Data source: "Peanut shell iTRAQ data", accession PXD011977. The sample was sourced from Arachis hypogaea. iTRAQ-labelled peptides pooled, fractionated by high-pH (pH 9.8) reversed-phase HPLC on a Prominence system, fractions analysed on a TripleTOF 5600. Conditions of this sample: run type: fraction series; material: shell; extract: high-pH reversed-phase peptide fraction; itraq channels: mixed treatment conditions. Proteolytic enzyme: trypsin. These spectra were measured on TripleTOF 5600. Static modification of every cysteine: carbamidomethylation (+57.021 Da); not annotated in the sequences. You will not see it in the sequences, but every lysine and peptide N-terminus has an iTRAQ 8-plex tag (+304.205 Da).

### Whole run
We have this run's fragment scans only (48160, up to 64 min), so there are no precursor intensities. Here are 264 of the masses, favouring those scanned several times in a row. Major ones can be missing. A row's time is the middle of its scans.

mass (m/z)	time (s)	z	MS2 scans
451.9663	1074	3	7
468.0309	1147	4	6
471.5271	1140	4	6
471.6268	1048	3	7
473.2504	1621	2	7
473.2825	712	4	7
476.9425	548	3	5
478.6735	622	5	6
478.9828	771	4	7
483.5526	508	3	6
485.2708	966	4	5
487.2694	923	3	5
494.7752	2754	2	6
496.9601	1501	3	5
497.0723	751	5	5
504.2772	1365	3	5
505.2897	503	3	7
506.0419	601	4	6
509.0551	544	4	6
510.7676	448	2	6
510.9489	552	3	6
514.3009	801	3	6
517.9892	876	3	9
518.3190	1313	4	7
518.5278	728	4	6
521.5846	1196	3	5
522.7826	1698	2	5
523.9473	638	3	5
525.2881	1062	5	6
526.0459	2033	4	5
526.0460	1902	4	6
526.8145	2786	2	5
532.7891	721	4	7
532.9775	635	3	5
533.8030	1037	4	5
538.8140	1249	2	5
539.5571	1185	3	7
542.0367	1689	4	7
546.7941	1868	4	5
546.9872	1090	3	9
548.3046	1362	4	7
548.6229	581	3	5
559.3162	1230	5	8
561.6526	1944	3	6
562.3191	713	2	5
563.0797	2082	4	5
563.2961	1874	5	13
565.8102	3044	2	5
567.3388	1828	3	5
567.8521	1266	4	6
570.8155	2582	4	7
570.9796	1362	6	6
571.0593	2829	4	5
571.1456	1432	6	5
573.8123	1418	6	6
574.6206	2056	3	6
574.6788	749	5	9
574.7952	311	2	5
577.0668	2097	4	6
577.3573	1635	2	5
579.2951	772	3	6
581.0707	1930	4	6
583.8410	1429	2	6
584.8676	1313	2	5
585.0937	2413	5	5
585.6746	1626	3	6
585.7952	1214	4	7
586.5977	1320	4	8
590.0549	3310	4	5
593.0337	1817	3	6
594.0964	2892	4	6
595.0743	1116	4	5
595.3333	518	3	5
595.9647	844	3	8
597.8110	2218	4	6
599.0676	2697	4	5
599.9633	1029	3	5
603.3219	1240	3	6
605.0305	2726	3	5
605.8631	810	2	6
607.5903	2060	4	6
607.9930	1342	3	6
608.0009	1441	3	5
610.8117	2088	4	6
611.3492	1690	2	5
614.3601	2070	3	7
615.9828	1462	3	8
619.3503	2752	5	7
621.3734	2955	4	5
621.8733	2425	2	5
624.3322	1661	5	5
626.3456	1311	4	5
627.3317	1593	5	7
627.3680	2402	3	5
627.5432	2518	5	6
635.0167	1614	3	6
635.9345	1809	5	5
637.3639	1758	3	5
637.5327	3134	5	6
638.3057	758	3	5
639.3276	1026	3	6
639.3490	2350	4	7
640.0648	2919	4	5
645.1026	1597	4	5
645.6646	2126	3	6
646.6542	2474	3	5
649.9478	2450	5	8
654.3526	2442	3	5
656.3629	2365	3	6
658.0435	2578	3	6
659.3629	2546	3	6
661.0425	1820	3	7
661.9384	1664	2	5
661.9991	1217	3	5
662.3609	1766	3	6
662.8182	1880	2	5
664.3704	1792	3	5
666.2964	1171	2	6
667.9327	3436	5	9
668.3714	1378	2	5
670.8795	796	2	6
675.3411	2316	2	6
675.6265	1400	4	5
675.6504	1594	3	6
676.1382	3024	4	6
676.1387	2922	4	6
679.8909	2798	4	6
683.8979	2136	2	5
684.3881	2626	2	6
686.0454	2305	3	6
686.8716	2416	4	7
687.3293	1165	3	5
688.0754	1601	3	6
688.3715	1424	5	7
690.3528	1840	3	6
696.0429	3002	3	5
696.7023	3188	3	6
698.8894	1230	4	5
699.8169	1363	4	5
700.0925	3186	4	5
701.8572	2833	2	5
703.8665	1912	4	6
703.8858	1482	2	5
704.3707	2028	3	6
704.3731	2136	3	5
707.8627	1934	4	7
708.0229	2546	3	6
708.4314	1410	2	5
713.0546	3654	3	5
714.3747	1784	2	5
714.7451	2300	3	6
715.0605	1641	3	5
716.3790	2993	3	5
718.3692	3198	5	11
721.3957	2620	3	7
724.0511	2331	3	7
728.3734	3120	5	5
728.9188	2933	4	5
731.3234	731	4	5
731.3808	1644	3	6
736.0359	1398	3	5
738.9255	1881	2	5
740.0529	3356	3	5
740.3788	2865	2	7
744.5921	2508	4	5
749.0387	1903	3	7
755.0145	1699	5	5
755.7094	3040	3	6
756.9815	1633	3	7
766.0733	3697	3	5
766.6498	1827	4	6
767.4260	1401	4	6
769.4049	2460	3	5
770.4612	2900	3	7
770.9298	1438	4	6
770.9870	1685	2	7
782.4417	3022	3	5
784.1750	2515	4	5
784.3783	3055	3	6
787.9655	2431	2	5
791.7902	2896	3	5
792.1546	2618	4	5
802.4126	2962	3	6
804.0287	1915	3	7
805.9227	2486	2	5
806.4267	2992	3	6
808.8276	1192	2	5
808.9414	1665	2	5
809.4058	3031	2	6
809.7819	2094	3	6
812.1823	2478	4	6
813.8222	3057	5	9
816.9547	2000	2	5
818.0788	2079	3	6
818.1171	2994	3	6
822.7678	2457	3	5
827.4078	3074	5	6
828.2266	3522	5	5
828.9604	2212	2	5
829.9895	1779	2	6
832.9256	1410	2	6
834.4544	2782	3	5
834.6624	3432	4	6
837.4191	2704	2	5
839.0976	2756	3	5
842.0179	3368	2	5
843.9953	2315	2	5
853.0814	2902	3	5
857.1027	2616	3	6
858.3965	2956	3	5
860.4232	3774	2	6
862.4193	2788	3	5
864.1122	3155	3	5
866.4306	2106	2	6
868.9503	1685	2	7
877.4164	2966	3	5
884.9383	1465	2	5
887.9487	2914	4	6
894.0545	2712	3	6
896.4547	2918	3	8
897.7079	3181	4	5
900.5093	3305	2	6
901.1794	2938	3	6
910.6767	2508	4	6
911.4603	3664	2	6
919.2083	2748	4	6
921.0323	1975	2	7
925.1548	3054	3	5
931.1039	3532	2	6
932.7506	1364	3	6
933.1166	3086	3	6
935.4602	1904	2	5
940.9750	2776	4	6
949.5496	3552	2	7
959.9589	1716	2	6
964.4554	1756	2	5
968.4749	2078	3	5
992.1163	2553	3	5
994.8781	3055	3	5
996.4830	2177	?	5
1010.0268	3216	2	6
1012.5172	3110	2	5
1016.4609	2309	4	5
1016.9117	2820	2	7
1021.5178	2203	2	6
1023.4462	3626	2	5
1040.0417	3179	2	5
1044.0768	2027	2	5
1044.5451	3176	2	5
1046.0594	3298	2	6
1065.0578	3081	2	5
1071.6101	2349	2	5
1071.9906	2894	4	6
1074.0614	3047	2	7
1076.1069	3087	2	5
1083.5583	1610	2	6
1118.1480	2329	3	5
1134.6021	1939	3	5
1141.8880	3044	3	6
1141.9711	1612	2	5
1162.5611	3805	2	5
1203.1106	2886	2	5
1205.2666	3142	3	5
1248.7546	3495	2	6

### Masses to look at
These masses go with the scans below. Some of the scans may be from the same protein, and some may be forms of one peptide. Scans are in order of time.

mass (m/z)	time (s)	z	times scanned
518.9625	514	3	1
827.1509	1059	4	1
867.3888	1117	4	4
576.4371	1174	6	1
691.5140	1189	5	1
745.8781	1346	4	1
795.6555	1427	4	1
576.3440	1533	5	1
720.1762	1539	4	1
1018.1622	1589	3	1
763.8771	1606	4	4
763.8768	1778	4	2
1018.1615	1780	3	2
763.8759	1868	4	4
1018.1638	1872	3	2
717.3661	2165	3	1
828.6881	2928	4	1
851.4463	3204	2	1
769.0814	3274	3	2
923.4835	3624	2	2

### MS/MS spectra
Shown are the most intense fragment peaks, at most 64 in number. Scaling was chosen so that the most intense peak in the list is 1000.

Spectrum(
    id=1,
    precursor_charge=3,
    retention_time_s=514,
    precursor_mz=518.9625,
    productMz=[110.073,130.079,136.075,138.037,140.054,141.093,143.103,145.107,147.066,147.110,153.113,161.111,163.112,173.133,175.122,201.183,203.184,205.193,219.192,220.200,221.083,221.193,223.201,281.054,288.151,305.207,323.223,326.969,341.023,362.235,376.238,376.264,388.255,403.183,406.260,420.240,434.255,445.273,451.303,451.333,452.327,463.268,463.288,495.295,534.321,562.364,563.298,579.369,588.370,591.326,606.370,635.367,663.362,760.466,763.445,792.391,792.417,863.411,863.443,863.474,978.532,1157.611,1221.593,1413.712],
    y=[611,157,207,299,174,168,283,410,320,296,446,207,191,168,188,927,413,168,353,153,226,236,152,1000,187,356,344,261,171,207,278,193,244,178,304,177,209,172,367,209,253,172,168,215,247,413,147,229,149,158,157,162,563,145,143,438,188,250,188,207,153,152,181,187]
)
Hits:
1. ASAEEAIQK (prob. 70%)
2. something else (prob. 30%)
Interpreted peaks: 445.273 b_2-H2O, 463.288 b_2, 534.321 b_3, 579.369 y_2, 635.367 a_4, 663.362 b_4, 792.417 b_5, 863.443 b_6

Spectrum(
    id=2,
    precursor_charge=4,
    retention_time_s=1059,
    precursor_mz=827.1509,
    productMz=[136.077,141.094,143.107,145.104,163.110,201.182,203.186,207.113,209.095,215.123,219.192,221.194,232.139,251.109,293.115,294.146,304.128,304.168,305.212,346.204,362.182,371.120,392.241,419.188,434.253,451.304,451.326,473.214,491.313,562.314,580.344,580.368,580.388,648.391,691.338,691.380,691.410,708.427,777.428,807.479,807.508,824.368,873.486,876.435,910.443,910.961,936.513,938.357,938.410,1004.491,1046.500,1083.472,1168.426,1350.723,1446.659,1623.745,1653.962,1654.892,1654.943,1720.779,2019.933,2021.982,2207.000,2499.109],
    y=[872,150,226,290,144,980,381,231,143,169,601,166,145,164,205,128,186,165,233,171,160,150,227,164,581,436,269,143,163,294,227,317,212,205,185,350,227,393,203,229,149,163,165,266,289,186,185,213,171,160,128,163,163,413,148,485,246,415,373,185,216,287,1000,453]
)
Hits:
1. EQEANQSNFRDPVSNADYEVQEK (prob. 99%)
Interpreted peaks: 136.077 immonium Y, 305.212 tag ion, 346.204 y_3-NH3 2+, 434.253 b_1, 451.326 y_1, 562.314 b_2, 580.368 y_2, 691.338 y_9-H2O 2+, 691.380 y_3-NH3, 708.427 y_3, 807.479 y_4, 876.435 b_5, 910.443 b_13 2+, 936.513 y_5, 1004.491 b_6, 1046.500 b_16 2+, 1623.745 b_11, 2207.000 b_17, 2499.109 b_19

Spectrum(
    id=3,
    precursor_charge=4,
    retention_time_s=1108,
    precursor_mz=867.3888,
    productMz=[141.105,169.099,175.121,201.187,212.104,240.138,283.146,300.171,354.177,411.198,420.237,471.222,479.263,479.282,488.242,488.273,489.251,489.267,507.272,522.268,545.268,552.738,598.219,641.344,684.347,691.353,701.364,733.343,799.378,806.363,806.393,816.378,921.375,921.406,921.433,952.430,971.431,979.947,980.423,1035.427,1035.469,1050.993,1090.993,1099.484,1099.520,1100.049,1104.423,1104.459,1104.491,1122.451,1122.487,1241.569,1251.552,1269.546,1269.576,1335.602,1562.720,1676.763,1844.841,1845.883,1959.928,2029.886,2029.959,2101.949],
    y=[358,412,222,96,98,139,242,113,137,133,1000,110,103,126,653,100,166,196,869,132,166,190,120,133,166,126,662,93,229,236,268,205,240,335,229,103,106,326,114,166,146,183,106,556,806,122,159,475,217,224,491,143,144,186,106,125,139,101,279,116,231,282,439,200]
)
Hits:
1. DSPSDDNSFPAAGGPANQVAFEGDDGRPSER (prob. 99%)
Interpreted peaks: 175.121 y_1, 212.104 internal GGP, 354.177 internal PAAGG, 411.198 internal PANQ, 420.237 b_1, 471.222 y_4-NH3, 479.282 a_2, 488.242 y_4, 489.267 b_2-H2O, 507.272 b_2, 684.347 y_6-NH3, 691.353 b_4, 701.364 y_6, 733.343 y_22 3+, 799.378 y_7-NH3, 806.393 b_5, 921.406 b_6, 971.431 y_9-NH3, 979.947 y_19 2+, 1035.469 b_7, 1050.993 y_21 2+, 1090.993 y_22-NH3 2+, 1099.484 y_10-H2O, 1099.520 y_22 2+, 1104.459 b_8-H2O, 1122.487 b_8, 1251.552 b_9-H2O, 1269.546 b_9, 1335.602 y_12, 1562.720 y_14, 1676.763 y_15, 1844.841 y_17, 2029.959 y_20

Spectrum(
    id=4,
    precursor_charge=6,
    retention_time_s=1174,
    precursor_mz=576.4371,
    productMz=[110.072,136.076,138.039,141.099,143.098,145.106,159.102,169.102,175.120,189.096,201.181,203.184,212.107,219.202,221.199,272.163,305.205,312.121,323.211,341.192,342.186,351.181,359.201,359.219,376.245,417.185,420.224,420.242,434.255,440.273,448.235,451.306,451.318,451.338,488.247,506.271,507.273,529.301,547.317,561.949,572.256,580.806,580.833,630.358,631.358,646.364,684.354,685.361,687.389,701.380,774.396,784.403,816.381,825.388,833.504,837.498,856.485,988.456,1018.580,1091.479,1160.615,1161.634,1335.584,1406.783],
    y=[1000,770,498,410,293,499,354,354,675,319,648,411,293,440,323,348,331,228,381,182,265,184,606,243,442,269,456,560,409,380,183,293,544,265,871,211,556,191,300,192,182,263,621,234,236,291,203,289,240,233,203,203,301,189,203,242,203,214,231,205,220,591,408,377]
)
Hits:
1. DSPSDDTSFPAAGGPANQVAFEGDDGRPSER (prob. 90%)
Interpreted peaks: 175.120 y_1, 341.192 internal RPS, 342.186 y_6-H2O 2+, 351.181 y_6 2+, 420.242 b_1, 488.247 y_4, 507.273 b_2, 684.354 y_6-NH3, 701.380 y_6, 816.381 y_7, 988.456 y_9, 1091.479 b_8-H2O, 1335.584 y_12

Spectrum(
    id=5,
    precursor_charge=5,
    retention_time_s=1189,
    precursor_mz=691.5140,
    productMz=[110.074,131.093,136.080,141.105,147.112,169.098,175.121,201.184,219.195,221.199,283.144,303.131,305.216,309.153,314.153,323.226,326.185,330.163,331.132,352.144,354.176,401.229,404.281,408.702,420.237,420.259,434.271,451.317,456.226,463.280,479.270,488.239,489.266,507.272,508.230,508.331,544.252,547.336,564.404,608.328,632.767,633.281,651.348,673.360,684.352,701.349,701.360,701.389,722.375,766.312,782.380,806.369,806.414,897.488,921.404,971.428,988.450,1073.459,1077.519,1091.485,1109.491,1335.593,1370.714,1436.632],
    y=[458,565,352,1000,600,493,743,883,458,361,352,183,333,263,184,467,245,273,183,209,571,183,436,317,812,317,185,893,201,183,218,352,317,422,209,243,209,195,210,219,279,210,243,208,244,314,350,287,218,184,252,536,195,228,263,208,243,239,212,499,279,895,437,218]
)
Same neutral mass as scan 4, in a different charge state and at about the same time. Recurring here: scan 4's b_1, b_2, y_1, y_4, y_9 and y_12.
Hits:
1. DSPSDDTSFPAAGGPANQVAFEGDDGRPSER (prob. 90%)
Interpreted peaks: 175.121 y_1, 354.176 internal PAAGG, 408.702 y_7 2+, 420.237 b_1, 479.270 a_2, 488.239 y_4, 489.266 b_2-H2O, 507.272 b_2, 684.352 y_6-NH3, 701.360 y_6, 782.380 y_23 3+, 806.369 b_5, 921.404 b_6, 971.428 y_9-NH3, 988.450 y_9, 1091.485 b_8-H2O, 1109.491 b_8, 1335.593 y_12

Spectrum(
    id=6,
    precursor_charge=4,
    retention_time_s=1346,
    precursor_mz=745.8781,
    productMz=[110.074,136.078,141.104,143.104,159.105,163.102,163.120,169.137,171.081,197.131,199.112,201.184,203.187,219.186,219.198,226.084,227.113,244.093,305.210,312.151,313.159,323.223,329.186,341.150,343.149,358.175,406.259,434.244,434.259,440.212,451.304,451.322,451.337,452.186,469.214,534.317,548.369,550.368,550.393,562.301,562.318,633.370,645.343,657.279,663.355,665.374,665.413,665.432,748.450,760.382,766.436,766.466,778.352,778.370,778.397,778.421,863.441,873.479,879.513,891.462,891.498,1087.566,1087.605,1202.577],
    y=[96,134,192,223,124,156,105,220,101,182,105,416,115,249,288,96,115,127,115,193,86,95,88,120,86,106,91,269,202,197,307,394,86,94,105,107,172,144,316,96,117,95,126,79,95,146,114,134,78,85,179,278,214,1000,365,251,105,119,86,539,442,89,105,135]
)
Hits:
1. EQTDLPVDQSESPENQLTDVK (prob. 99%)
Interpreted peaks: 341.150 internal PEN, 406.259 a_1, 434.259 b_1, 451.322 y_1, 534.317 a_2, 550.393 y_2, 562.318 b_2, 663.355 b_3, 665.374 y_9-H2O 2+, 665.413 y_3, 748.450 y_4-H2O, 760.382 b_4-H2O, 766.466 y_4, 778.397 b_4, 873.479 b_5-H2O, 1087.605 b_7

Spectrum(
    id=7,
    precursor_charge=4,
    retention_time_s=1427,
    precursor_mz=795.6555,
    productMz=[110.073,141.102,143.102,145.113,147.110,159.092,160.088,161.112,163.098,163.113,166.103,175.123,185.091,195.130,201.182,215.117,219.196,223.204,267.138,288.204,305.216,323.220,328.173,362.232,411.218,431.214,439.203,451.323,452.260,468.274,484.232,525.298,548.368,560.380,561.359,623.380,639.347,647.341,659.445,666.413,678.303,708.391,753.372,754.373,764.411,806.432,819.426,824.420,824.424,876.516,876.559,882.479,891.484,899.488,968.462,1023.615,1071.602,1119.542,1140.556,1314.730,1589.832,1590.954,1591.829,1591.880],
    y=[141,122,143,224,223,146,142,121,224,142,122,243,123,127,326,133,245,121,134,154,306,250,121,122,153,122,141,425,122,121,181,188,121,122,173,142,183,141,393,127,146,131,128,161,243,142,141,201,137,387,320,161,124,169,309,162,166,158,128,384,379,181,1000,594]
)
Hits:
1. GYGGNAGSNTQAPSIADPGHFPTLGGK (prob. 90%)
Interpreted peaks: 110.073 immonium H, 362.232 b_1, 451.323 y_1, 525.298 b_2, 639.347 b_4, 753.372 b_5, 824.420 b_6, 876.559 y_6, 899.488 y_15 2+, 968.462 b_8, 1023.615 y_7, 1314.730 y_10

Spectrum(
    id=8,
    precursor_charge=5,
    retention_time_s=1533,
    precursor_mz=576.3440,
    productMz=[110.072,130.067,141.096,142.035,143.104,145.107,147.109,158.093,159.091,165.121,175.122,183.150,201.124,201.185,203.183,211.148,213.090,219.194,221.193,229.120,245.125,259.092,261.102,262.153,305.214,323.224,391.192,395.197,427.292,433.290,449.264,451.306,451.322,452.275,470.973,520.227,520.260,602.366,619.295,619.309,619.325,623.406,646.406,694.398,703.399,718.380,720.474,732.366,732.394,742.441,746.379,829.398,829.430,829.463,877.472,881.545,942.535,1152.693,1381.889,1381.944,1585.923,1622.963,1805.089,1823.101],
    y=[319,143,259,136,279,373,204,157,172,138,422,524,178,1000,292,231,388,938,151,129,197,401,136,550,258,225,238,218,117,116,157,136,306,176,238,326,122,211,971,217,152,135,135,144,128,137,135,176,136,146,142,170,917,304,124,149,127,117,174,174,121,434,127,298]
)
Hits:
1. GSKPKPDLSILPIVEESR (prob. 99%)
Interpreted peaks: 158.093 y_1-NH3, 175.122 y_1, 245.125 y_2-NH3, 262.153 y_2, 391.192 y_3, 427.292 internal LSIL, 449.264 b_2, 470.973 b_5 3+, 520.227 y_4, 619.309 y_5, 732.394 y_6, 742.441 internal PKPD, 829.430 y_7, 942.535 y_8, 1805.089 b_9-H2O, 1823.101 b_9

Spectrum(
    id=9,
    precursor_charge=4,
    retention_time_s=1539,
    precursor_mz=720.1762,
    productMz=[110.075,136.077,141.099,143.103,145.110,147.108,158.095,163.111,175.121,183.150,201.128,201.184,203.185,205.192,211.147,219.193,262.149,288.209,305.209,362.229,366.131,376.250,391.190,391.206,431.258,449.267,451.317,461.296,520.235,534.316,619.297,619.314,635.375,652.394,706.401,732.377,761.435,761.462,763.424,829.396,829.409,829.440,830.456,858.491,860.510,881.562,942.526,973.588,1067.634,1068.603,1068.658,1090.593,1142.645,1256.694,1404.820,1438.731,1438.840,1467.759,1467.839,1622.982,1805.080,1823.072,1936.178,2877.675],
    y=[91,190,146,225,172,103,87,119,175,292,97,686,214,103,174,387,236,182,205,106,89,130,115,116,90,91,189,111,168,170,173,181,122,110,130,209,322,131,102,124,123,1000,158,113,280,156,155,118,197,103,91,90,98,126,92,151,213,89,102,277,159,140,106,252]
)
Same neutral mass as scan 8, in a different charge state and at about the same time. The peaks in common include scan 8's y_1, y_2, y_3, y_4, y_5, y_6, y_7 and y_8.
Hits:
1. GSKPKPDLSILPIVEESR (prob. 99%)
Interpreted peaks: 158.095 y_1-NH3, 175.121 y_1, 262.149 y_2, 305.209 tag ion, 362.229 b_1, 391.190 y_3, 431.258 b_2-H2O, 449.267 b_2, 520.235 y_4, 619.297 y_5, 732.377 y_6, 829.440 y_7, 881.562 b_3, 942.526 y_8, 1142.645 y_10, 1622.982 b_7, 1805.080 b_9-H2O, 1823.072 b_9, 1936.178 b_10

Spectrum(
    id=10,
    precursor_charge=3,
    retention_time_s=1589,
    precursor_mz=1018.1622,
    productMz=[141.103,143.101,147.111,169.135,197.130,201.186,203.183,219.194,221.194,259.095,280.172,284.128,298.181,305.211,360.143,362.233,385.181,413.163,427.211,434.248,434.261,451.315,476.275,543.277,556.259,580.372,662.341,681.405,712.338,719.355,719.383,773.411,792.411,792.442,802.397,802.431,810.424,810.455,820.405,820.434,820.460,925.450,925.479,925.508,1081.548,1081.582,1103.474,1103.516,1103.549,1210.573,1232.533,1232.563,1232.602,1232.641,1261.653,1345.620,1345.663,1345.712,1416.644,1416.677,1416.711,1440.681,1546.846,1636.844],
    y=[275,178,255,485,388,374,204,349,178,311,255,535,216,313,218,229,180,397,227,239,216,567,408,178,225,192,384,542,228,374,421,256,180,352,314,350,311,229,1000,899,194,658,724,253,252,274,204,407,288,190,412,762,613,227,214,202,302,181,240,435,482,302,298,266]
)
Hits:
1. GNWGTPADEIAPVTEEGVN(+0.98)ETEK (prob. 99%)
Interpreted peaks: 305.211 tag ion, 360.143 internal TEE, 362.233 b_1, 451.315 y_1, 476.275 b_2, 556.259 internal PVTEE, 681.405 y_3, 712.338 y_10-NH3 2+, 719.383 b_4, 792.442 y_4-H2O, 810.455 y_4, 820.434 b_5, 925.479 y_5, 1081.582 y_7, 1103.549 b_8, 1232.602 b_9, 1345.663 b_10, 1416.711 b_11, 1440.681 y_10, 1636.844 y_12

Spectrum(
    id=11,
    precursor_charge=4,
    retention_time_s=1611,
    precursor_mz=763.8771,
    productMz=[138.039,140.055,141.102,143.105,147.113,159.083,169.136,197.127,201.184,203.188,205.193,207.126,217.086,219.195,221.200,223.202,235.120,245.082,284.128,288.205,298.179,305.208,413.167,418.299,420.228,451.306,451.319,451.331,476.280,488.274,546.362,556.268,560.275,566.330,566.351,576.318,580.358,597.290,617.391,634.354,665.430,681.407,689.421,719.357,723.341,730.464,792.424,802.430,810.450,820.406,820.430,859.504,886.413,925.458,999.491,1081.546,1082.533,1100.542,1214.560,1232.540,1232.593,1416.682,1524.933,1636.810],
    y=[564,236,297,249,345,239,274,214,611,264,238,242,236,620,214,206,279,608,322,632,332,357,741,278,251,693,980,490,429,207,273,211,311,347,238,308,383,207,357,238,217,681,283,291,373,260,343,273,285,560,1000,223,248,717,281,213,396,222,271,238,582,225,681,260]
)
Hits:
1. GNWGTPADEIAPVTEEGVN(+0.98)ETEK (prob. 45%)
2. GNWGTPADEIAPVTEEGVNETEK picked at isotope +1 (prob. 35%)
3. something else (prob. 20%)
Either deamidation, or the instrument picked a heavier isotope.
Interpreted peaks (first sequence): 413.167 internal PADE, 451.319 y_1, 476.280 b_2, 580.358 y_2, 597.290 y_8-NH3 2+, 634.354 a_3, 681.407 y_3, 792.424 a_5, 802.430 b_5-H2O, 810.450 y_4, 820.430 b_5, 1081.546 y_7, 1214.560 b_9-H2O, 1232.593 b_9, 1416.682 b_11, 1636.810 y_12

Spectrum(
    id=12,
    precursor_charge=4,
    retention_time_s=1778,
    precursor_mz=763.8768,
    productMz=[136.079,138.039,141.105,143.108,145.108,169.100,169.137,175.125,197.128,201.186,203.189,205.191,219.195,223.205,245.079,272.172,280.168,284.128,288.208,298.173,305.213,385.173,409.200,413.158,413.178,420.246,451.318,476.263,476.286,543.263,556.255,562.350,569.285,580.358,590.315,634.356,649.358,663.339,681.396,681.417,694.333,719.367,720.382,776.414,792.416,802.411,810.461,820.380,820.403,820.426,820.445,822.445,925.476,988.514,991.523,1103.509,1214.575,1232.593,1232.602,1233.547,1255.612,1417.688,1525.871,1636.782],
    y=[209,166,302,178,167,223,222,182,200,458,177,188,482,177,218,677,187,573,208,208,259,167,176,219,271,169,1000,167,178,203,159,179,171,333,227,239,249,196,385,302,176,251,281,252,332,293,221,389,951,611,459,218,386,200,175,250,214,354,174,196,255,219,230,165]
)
Same neutral mass as scan 10, in a different charge state, but 3 min later. Shared peaks include that scan's b_2, b_4, b_5, b_9, y_1, y_3, y_4 and y_5.
Hits:
1. GNWGTPADEIAPVTEEGVN(+0.98)ETEK (prob. 85%)
2. something else (prob. 15%)
Interpreted peaks: 305.213 tag ion, 385.173 internal TPAD, 451.318 y_1, 476.286 b_2, 562.350 y_2-H2O, 580.358 y_2, 634.356 a_3, 681.417 y_3, 719.367 b_4, 802.411 b_5-H2O, 810.461 y_4, 820.426 b_5, 925.476 y_5, 988.514 b_7, 1214.575 b_9-H2O, 1232.593 b_9

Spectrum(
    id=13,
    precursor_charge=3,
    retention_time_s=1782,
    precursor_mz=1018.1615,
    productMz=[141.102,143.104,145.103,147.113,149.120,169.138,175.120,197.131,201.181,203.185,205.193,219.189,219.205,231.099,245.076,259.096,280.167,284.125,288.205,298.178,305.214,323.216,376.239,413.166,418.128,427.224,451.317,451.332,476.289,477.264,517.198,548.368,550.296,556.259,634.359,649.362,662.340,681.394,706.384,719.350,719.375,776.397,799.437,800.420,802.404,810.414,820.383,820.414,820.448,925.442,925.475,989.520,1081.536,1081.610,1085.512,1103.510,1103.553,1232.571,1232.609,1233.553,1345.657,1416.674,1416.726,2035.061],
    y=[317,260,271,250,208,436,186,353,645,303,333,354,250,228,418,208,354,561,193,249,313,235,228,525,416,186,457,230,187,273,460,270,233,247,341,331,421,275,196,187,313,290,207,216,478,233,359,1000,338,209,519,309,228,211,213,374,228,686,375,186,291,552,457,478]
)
Same precursor as scan 10, but 3 min later. The peaks in common include that scan's b_4, b_8, b_10, b_11, y_1 and y_5.
Hits:
1. GNWGTPADEIAPVTEEGVN(+0.98)ETEK (prob. 80%)
2. something else (prob. 20%)
Interpreted peaks: 284.125 internal PAD, 305.214 tag ion, 413.166 internal PADE, 451.317 y_1, 556.259 internal PVTEE, 634.359 a_3, 719.375 b_4, 802.404 b_5-H2O, 810.414 y_12-NH3 2+, 820.414 b_5, 925.475 y_5, 1085.512 b_8-H2O, 1103.553 b_8, 1232.571 b_9, 1345.657 b_10, 1416.726 b_11

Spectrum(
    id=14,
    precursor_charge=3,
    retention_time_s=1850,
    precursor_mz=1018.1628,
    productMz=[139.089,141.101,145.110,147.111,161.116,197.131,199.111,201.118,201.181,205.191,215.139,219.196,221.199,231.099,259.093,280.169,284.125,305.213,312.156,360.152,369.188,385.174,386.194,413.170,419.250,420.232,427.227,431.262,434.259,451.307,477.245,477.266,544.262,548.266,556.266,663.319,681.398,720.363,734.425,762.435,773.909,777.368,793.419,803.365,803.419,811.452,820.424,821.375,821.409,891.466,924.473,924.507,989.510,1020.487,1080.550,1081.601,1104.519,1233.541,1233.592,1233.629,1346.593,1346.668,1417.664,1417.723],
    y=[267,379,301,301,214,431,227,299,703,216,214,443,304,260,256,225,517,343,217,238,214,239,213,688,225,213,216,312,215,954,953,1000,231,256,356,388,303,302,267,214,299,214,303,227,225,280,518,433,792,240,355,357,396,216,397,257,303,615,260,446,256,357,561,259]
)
Hits:
1. GN(+0.98)WGTPADEIAPVTEEGVNETEK (prob. 60%)
2. something else (prob. 40%)
Interpreted peaks: 284.125 internal PAD, 305.213 tag ion, 385.174 internal TPAD, 413.170 internal PADE, 477.266 b_2, 556.266 internal PVTEE, 681.398 y_3, 720.363 b_4, 793.419 y_4-NH3, 803.419 b_5-H2O, 821.409 b_5, 924.507 y_5, 989.510 b_7, 1104.519 b_8, 1233.592 b_9, 1346.668 b_10, 1417.664 b_11

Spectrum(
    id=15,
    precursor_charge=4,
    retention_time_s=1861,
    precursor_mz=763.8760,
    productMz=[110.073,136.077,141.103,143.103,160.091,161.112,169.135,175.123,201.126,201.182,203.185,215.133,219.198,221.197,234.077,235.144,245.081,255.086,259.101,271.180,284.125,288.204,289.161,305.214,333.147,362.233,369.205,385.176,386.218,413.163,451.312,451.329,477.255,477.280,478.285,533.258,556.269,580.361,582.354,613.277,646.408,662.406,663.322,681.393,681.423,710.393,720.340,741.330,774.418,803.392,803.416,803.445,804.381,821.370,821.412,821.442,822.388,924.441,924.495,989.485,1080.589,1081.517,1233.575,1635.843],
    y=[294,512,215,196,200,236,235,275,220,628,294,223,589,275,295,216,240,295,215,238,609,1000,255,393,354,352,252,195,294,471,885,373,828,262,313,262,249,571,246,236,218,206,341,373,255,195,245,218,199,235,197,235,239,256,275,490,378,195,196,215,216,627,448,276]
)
Hits:
1. GN(+0.98)WGTPADEIAPVTEEGVNETEK (prob. 90%)
Interpreted peaks: 284.125 internal PAD, 305.214 tag ion, 362.233 b_1, 451.312 y_1, 477.255 b_2, 580.361 y_2, 803.392 b_5-H2O, 804.381 b_5-NH3, 821.412 b_5, 924.495 y_5, 989.485 b_7, 1080.589 y_7, 1233.575 b_9, 1635.843 y_12

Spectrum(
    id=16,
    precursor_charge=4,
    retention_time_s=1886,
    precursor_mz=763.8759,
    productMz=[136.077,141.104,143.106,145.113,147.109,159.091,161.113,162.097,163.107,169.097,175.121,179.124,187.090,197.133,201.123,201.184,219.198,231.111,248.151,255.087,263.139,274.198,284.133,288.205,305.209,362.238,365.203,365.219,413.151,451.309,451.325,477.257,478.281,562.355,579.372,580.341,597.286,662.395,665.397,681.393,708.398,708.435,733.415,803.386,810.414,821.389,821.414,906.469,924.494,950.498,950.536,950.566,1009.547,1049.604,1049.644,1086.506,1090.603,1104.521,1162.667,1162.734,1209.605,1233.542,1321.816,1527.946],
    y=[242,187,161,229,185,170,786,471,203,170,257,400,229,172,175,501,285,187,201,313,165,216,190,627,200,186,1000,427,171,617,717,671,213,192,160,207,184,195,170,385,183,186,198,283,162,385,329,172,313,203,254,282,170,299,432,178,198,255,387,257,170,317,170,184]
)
The same precursor as scan 15 and at about the same time. Recurring here: scan 15's b_1, b_2, b_5 and y_5.
Hits:
1. GN(+0.98)WGTPADEIAPVTEEGVNETEK (prob. 75%)
2. something else (prob. 25%)
Interpreted peaks: 159.091 immonium W, 362.238 b_1, 451.325 y_1, 477.257 b_2, 562.355 y_2-H2O, 803.386 b_5-H2O, 821.414 b_5, 906.469 y_5-H2O, 924.494 y_5, 1086.506 b_8-H2O, 1104.521 b_8, 1209.605 y_8

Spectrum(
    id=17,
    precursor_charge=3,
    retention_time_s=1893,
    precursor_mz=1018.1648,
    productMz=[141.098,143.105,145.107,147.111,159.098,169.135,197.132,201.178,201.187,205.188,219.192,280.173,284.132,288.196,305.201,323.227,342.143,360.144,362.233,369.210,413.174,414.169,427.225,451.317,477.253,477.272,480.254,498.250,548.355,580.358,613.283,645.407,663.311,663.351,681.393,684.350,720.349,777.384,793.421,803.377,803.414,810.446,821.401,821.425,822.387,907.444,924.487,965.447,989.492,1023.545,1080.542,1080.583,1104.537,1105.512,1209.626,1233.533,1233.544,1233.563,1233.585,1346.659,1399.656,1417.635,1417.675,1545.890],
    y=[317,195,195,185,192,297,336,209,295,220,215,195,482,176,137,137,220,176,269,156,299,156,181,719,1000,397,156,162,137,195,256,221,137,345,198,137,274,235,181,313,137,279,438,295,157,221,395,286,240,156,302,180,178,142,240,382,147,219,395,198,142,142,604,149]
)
Same neutral mass as scan 15, at another charge. Recurring here: that scan's b_2, b_5, b_7, b_9, y_1, y_2, y_5 and y_7.
Hits:
1. GN(+0.98)WGTPADEIAPVTEEGVNETEK (prob. 99%)
Interpreted peaks: 362.233 b_1, 369.210 internal APVT, 451.317 y_1, 477.253 b_2, 580.358 y_2, 613.283 internal PVTEEG, 663.351 b_3, 720.349 b_4, 793.421 y_4-NH3, 803.414 b_5-H2O, 810.446 y_4, 821.401 b_5, 924.487 y_5, 989.492 b_7, 1023.545 y_6, 1080.583 y_7, 1104.537 b_8, 1209.626 y_8, 1233.563 b_9, 1346.659 b_10, 1399.656 b_11-H2O, 1417.675 b_11

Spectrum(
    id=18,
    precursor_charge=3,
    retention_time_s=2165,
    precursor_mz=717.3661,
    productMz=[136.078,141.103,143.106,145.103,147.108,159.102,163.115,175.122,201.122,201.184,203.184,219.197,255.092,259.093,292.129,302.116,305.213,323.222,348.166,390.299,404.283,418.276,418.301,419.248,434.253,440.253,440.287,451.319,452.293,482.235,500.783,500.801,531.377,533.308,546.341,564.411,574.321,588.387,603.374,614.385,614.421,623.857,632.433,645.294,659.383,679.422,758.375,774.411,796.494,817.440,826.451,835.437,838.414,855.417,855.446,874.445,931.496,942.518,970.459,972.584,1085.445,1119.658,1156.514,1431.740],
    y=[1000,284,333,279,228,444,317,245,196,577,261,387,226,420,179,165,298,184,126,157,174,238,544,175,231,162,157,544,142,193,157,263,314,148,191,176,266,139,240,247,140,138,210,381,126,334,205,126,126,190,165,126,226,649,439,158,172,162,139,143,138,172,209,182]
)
Hits:
1. ILTYQAADDPLYSGYR (prob. 99%)
Interpreted peaks: 136.078 immonium Y, 175.122 y_1, 305.213 tag ion, 390.299 a_1, 418.301 b_1, 482.235 y_4, 531.377 b_2, 614.421 b_3-H2O, 632.433 b_3, 645.294 y_5, 758.375 y_6, 838.414 y_7-NH3, 855.446 y_7, 970.459 y_8, 1156.514 y_10

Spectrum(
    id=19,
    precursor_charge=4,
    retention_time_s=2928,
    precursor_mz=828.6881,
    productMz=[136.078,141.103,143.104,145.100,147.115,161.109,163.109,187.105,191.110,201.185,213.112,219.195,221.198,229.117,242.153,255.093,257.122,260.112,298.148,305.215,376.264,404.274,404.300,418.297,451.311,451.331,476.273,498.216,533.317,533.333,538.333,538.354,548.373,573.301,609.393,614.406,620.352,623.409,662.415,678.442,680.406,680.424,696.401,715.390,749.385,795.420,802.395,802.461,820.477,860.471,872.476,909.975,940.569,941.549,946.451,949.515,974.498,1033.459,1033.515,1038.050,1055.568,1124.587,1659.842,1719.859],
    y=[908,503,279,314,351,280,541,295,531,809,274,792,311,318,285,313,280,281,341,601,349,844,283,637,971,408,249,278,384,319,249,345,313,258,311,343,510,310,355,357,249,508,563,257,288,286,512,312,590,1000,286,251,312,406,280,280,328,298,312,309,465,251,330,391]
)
Hits:
1. VPLPQHLWDVDDVQQLSEDIGTAK (prob. 90%)
2. IDSPGGDALASDMMWREIRLLAASK (prob. 5%)
The evidence is split between these peptides.
Interpreted peaks (first sequence): 404.274 b_1, 451.311 y_1, 614.406 b_3, 623.409 y_3, 662.415 y_4-H2O, 680.424 y_4, 860.471 b_12 2+, 909.975 b_13 2+, 1038.050 b_15 2+, 1124.587 y_8, 1719.859 b_12

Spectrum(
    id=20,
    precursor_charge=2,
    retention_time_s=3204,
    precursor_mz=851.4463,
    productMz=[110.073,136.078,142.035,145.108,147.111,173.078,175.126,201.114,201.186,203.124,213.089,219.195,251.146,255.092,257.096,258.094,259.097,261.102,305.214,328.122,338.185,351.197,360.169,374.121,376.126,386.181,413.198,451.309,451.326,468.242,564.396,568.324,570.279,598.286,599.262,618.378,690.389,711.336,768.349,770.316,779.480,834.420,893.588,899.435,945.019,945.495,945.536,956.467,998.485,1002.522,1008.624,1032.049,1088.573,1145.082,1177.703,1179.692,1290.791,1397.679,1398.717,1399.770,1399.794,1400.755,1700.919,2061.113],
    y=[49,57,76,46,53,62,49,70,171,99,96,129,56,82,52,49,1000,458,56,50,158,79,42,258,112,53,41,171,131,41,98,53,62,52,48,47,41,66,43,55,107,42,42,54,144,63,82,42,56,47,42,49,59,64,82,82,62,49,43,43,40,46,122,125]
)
Hits:
1. AQWIWFIDYR (prob. 90%)
Interpreted peaks: 136.078 immonium Y, 305.214 tag ion, 338.185 y_2, 690.389 b_3, 899.435 y_6

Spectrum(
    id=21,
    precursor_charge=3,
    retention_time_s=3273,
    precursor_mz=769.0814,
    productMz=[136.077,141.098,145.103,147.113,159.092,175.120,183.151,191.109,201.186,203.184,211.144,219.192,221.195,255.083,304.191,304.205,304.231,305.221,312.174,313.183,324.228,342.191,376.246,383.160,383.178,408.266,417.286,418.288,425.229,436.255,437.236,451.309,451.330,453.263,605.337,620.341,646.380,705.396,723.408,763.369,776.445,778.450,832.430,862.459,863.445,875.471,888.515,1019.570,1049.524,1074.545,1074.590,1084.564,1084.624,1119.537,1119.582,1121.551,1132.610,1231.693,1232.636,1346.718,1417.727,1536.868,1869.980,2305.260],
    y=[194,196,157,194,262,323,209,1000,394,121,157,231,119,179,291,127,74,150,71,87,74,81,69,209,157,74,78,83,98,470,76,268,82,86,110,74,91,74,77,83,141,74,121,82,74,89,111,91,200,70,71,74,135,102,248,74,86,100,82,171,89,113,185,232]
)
Hits:
1. MPLLEWFANEYKR (prob. 99%)
Interpreted peaks: 136.077 immonium Y, 159.092 immonium W, 175.120 y_1, 324.228 internal PLL, 408.266 a_1, 436.255 b_1, 646.380 b_3, 888.515 b_5, 1074.590 b_6, 1084.624 y_6, 1231.693 y_7, 1417.727 y_8, 1869.980 y_12, 2305.260 prec

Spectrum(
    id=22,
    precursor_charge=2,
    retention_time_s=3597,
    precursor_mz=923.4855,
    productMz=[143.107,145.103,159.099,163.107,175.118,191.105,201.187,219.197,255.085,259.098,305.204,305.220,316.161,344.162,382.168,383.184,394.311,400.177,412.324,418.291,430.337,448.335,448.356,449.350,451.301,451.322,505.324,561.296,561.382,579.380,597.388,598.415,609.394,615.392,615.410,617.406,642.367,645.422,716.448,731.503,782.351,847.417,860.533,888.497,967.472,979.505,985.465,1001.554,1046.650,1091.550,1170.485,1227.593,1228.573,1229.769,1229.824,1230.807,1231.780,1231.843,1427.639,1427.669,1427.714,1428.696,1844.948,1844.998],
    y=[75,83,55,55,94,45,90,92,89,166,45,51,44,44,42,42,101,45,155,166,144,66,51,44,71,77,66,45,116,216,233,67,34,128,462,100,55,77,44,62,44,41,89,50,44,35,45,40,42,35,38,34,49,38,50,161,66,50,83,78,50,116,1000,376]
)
Hits:
1. ISLLEWFANEYR picked at isotope +1 (prob. 60%)
2. something else (prob. 40%)
Interpreted peaks: 175.118 y_1, 418.291 b_1, 505.324 b_2, 731.503 b_4, 782.351 y_6-NH3, 860.533 b_5, 985.465 y_7, 1227.593 y_9, 1427.714 y_11, 1844.998 prec

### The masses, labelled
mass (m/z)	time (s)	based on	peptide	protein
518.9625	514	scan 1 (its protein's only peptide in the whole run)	ASAEEAIQK (uncertain)	RRM domain-containing protein (A0A445E492), if the peptide is right (rests on one peptide)
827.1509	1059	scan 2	EQEANQSNFRDPVSNADYEVQEK	eRF1/Pelota-like N-terminal domain-containing protein (A0A445D0X9)
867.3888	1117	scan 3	DSPSDDNSFPAAGGPANQVAFEGDDGRPSER	a variant or close relative of Hyaluronan/mRNA-binding protein domain-containing protein (A0A444XDN9)
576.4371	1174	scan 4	DSPSDDTSFPAAGGPANQVAFEGDDGRPSER	Hyaluronan/mRNA-binding protein domain-containing protein (A0A444XDN9)
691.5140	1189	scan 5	DSPSDDTSFPAAGGPANQVAFEGDDGRPSER	Hyaluronan/mRNA-binding protein domain-containing protein (A0A444XDN9)
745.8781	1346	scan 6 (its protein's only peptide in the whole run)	EQTDLPVDQSESPENQLTDVK	Lon protease homolog, mitochondrial (A0A444XK44) (rests on one peptide)
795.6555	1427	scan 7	GYGGNAGSNTQAPSIADPGHFPTLGGK	Hyaluronan/mRNA-binding protein domain-containing protein (A0A444XDN9)
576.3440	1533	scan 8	GSKPKPDLSILPIVEESR	Uncharacterized protein (A0A445D2J9)
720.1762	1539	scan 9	GSKPKPDLSILPIVEESR	Uncharacterized protein (A0A445D2J9)
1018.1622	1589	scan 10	GNWGTPADEIAPVTEEGVN(+0.98)ETEK	Hyaluronan/mRNA-binding protein domain-containing protein (A0A444XDN9)
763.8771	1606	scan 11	GNWGTPADEIAPVTEEGVN(+0.98)ETEK (only a guess)	Hyaluronan/mRNA-binding protein domain-containing protein (A0A444XDN9), if the peptide is right
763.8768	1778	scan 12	GNWGTPADEIAPVTEEGVN(+0.98)ETEK	Hyaluronan/mRNA-binding protein domain-containing protein (A0A444XDN9)
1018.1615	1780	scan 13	GNWGTPADEIAPVTEEGVN(+0.98)ETEK (uncertain)	Hyaluronan/mRNA-binding protein domain-containing protein (A0A444XDN9), if the peptide is right
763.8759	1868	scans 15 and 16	GN(+0.98)WGTPADEIAPVTEEGVNETEK	Hyaluronan/mRNA-binding protein domain-containing protein (A0A444XDN9)
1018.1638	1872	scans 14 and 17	GN(+0.98)WGTPADEIAPVTEEGVNETEK	Hyaluronan/mRNA-binding protein domain-containing protein (A0A444XDN9)
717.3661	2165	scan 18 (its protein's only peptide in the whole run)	ILTYQAADDPLYSGYR	Aluminum-activated malate transporter (A0A445A2M1) (rests on one peptide)
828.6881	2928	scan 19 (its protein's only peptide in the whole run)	VPLPQHLWDVDDVQQLSEDIGTAK	Golgi to ER traffic protein (A0A445DEM7) (rests on one peptide)
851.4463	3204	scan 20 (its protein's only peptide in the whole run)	AQWIWFIDYR	Uncharacterized protein (A0A444WWG5) (rests on one peptide)
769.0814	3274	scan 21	MPLLEWFANEYKR	a variant or close relative of eRF1/Pelota-like N-terminal domain-containing protein (A0A445D0X9)
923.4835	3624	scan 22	ISLLEWFANEYR picked at isotope +1 (uncertain)	eRF1/Pelota-like N-terminal domain-containing protein (A0A445D0X9), if the peptide is right

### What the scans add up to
- Scans 2 and 21: 2 peptides of eRF1/Pelota-like N-terminal domain-containing protein (Ahy_A05g022579, A0A445D0X9) or of its close relatives. Scan 22 may belong here too.
- Scans 3, 4, 5, 7, 10, 12, 15 and 17: 4 peptides of Hyaluronan/mRNA-binding protein domain-containing protein (Ahy_B09g095376, A0A444XDN9) or of its close relatives. Scans 11, 13, 14 and 16 may belong here too.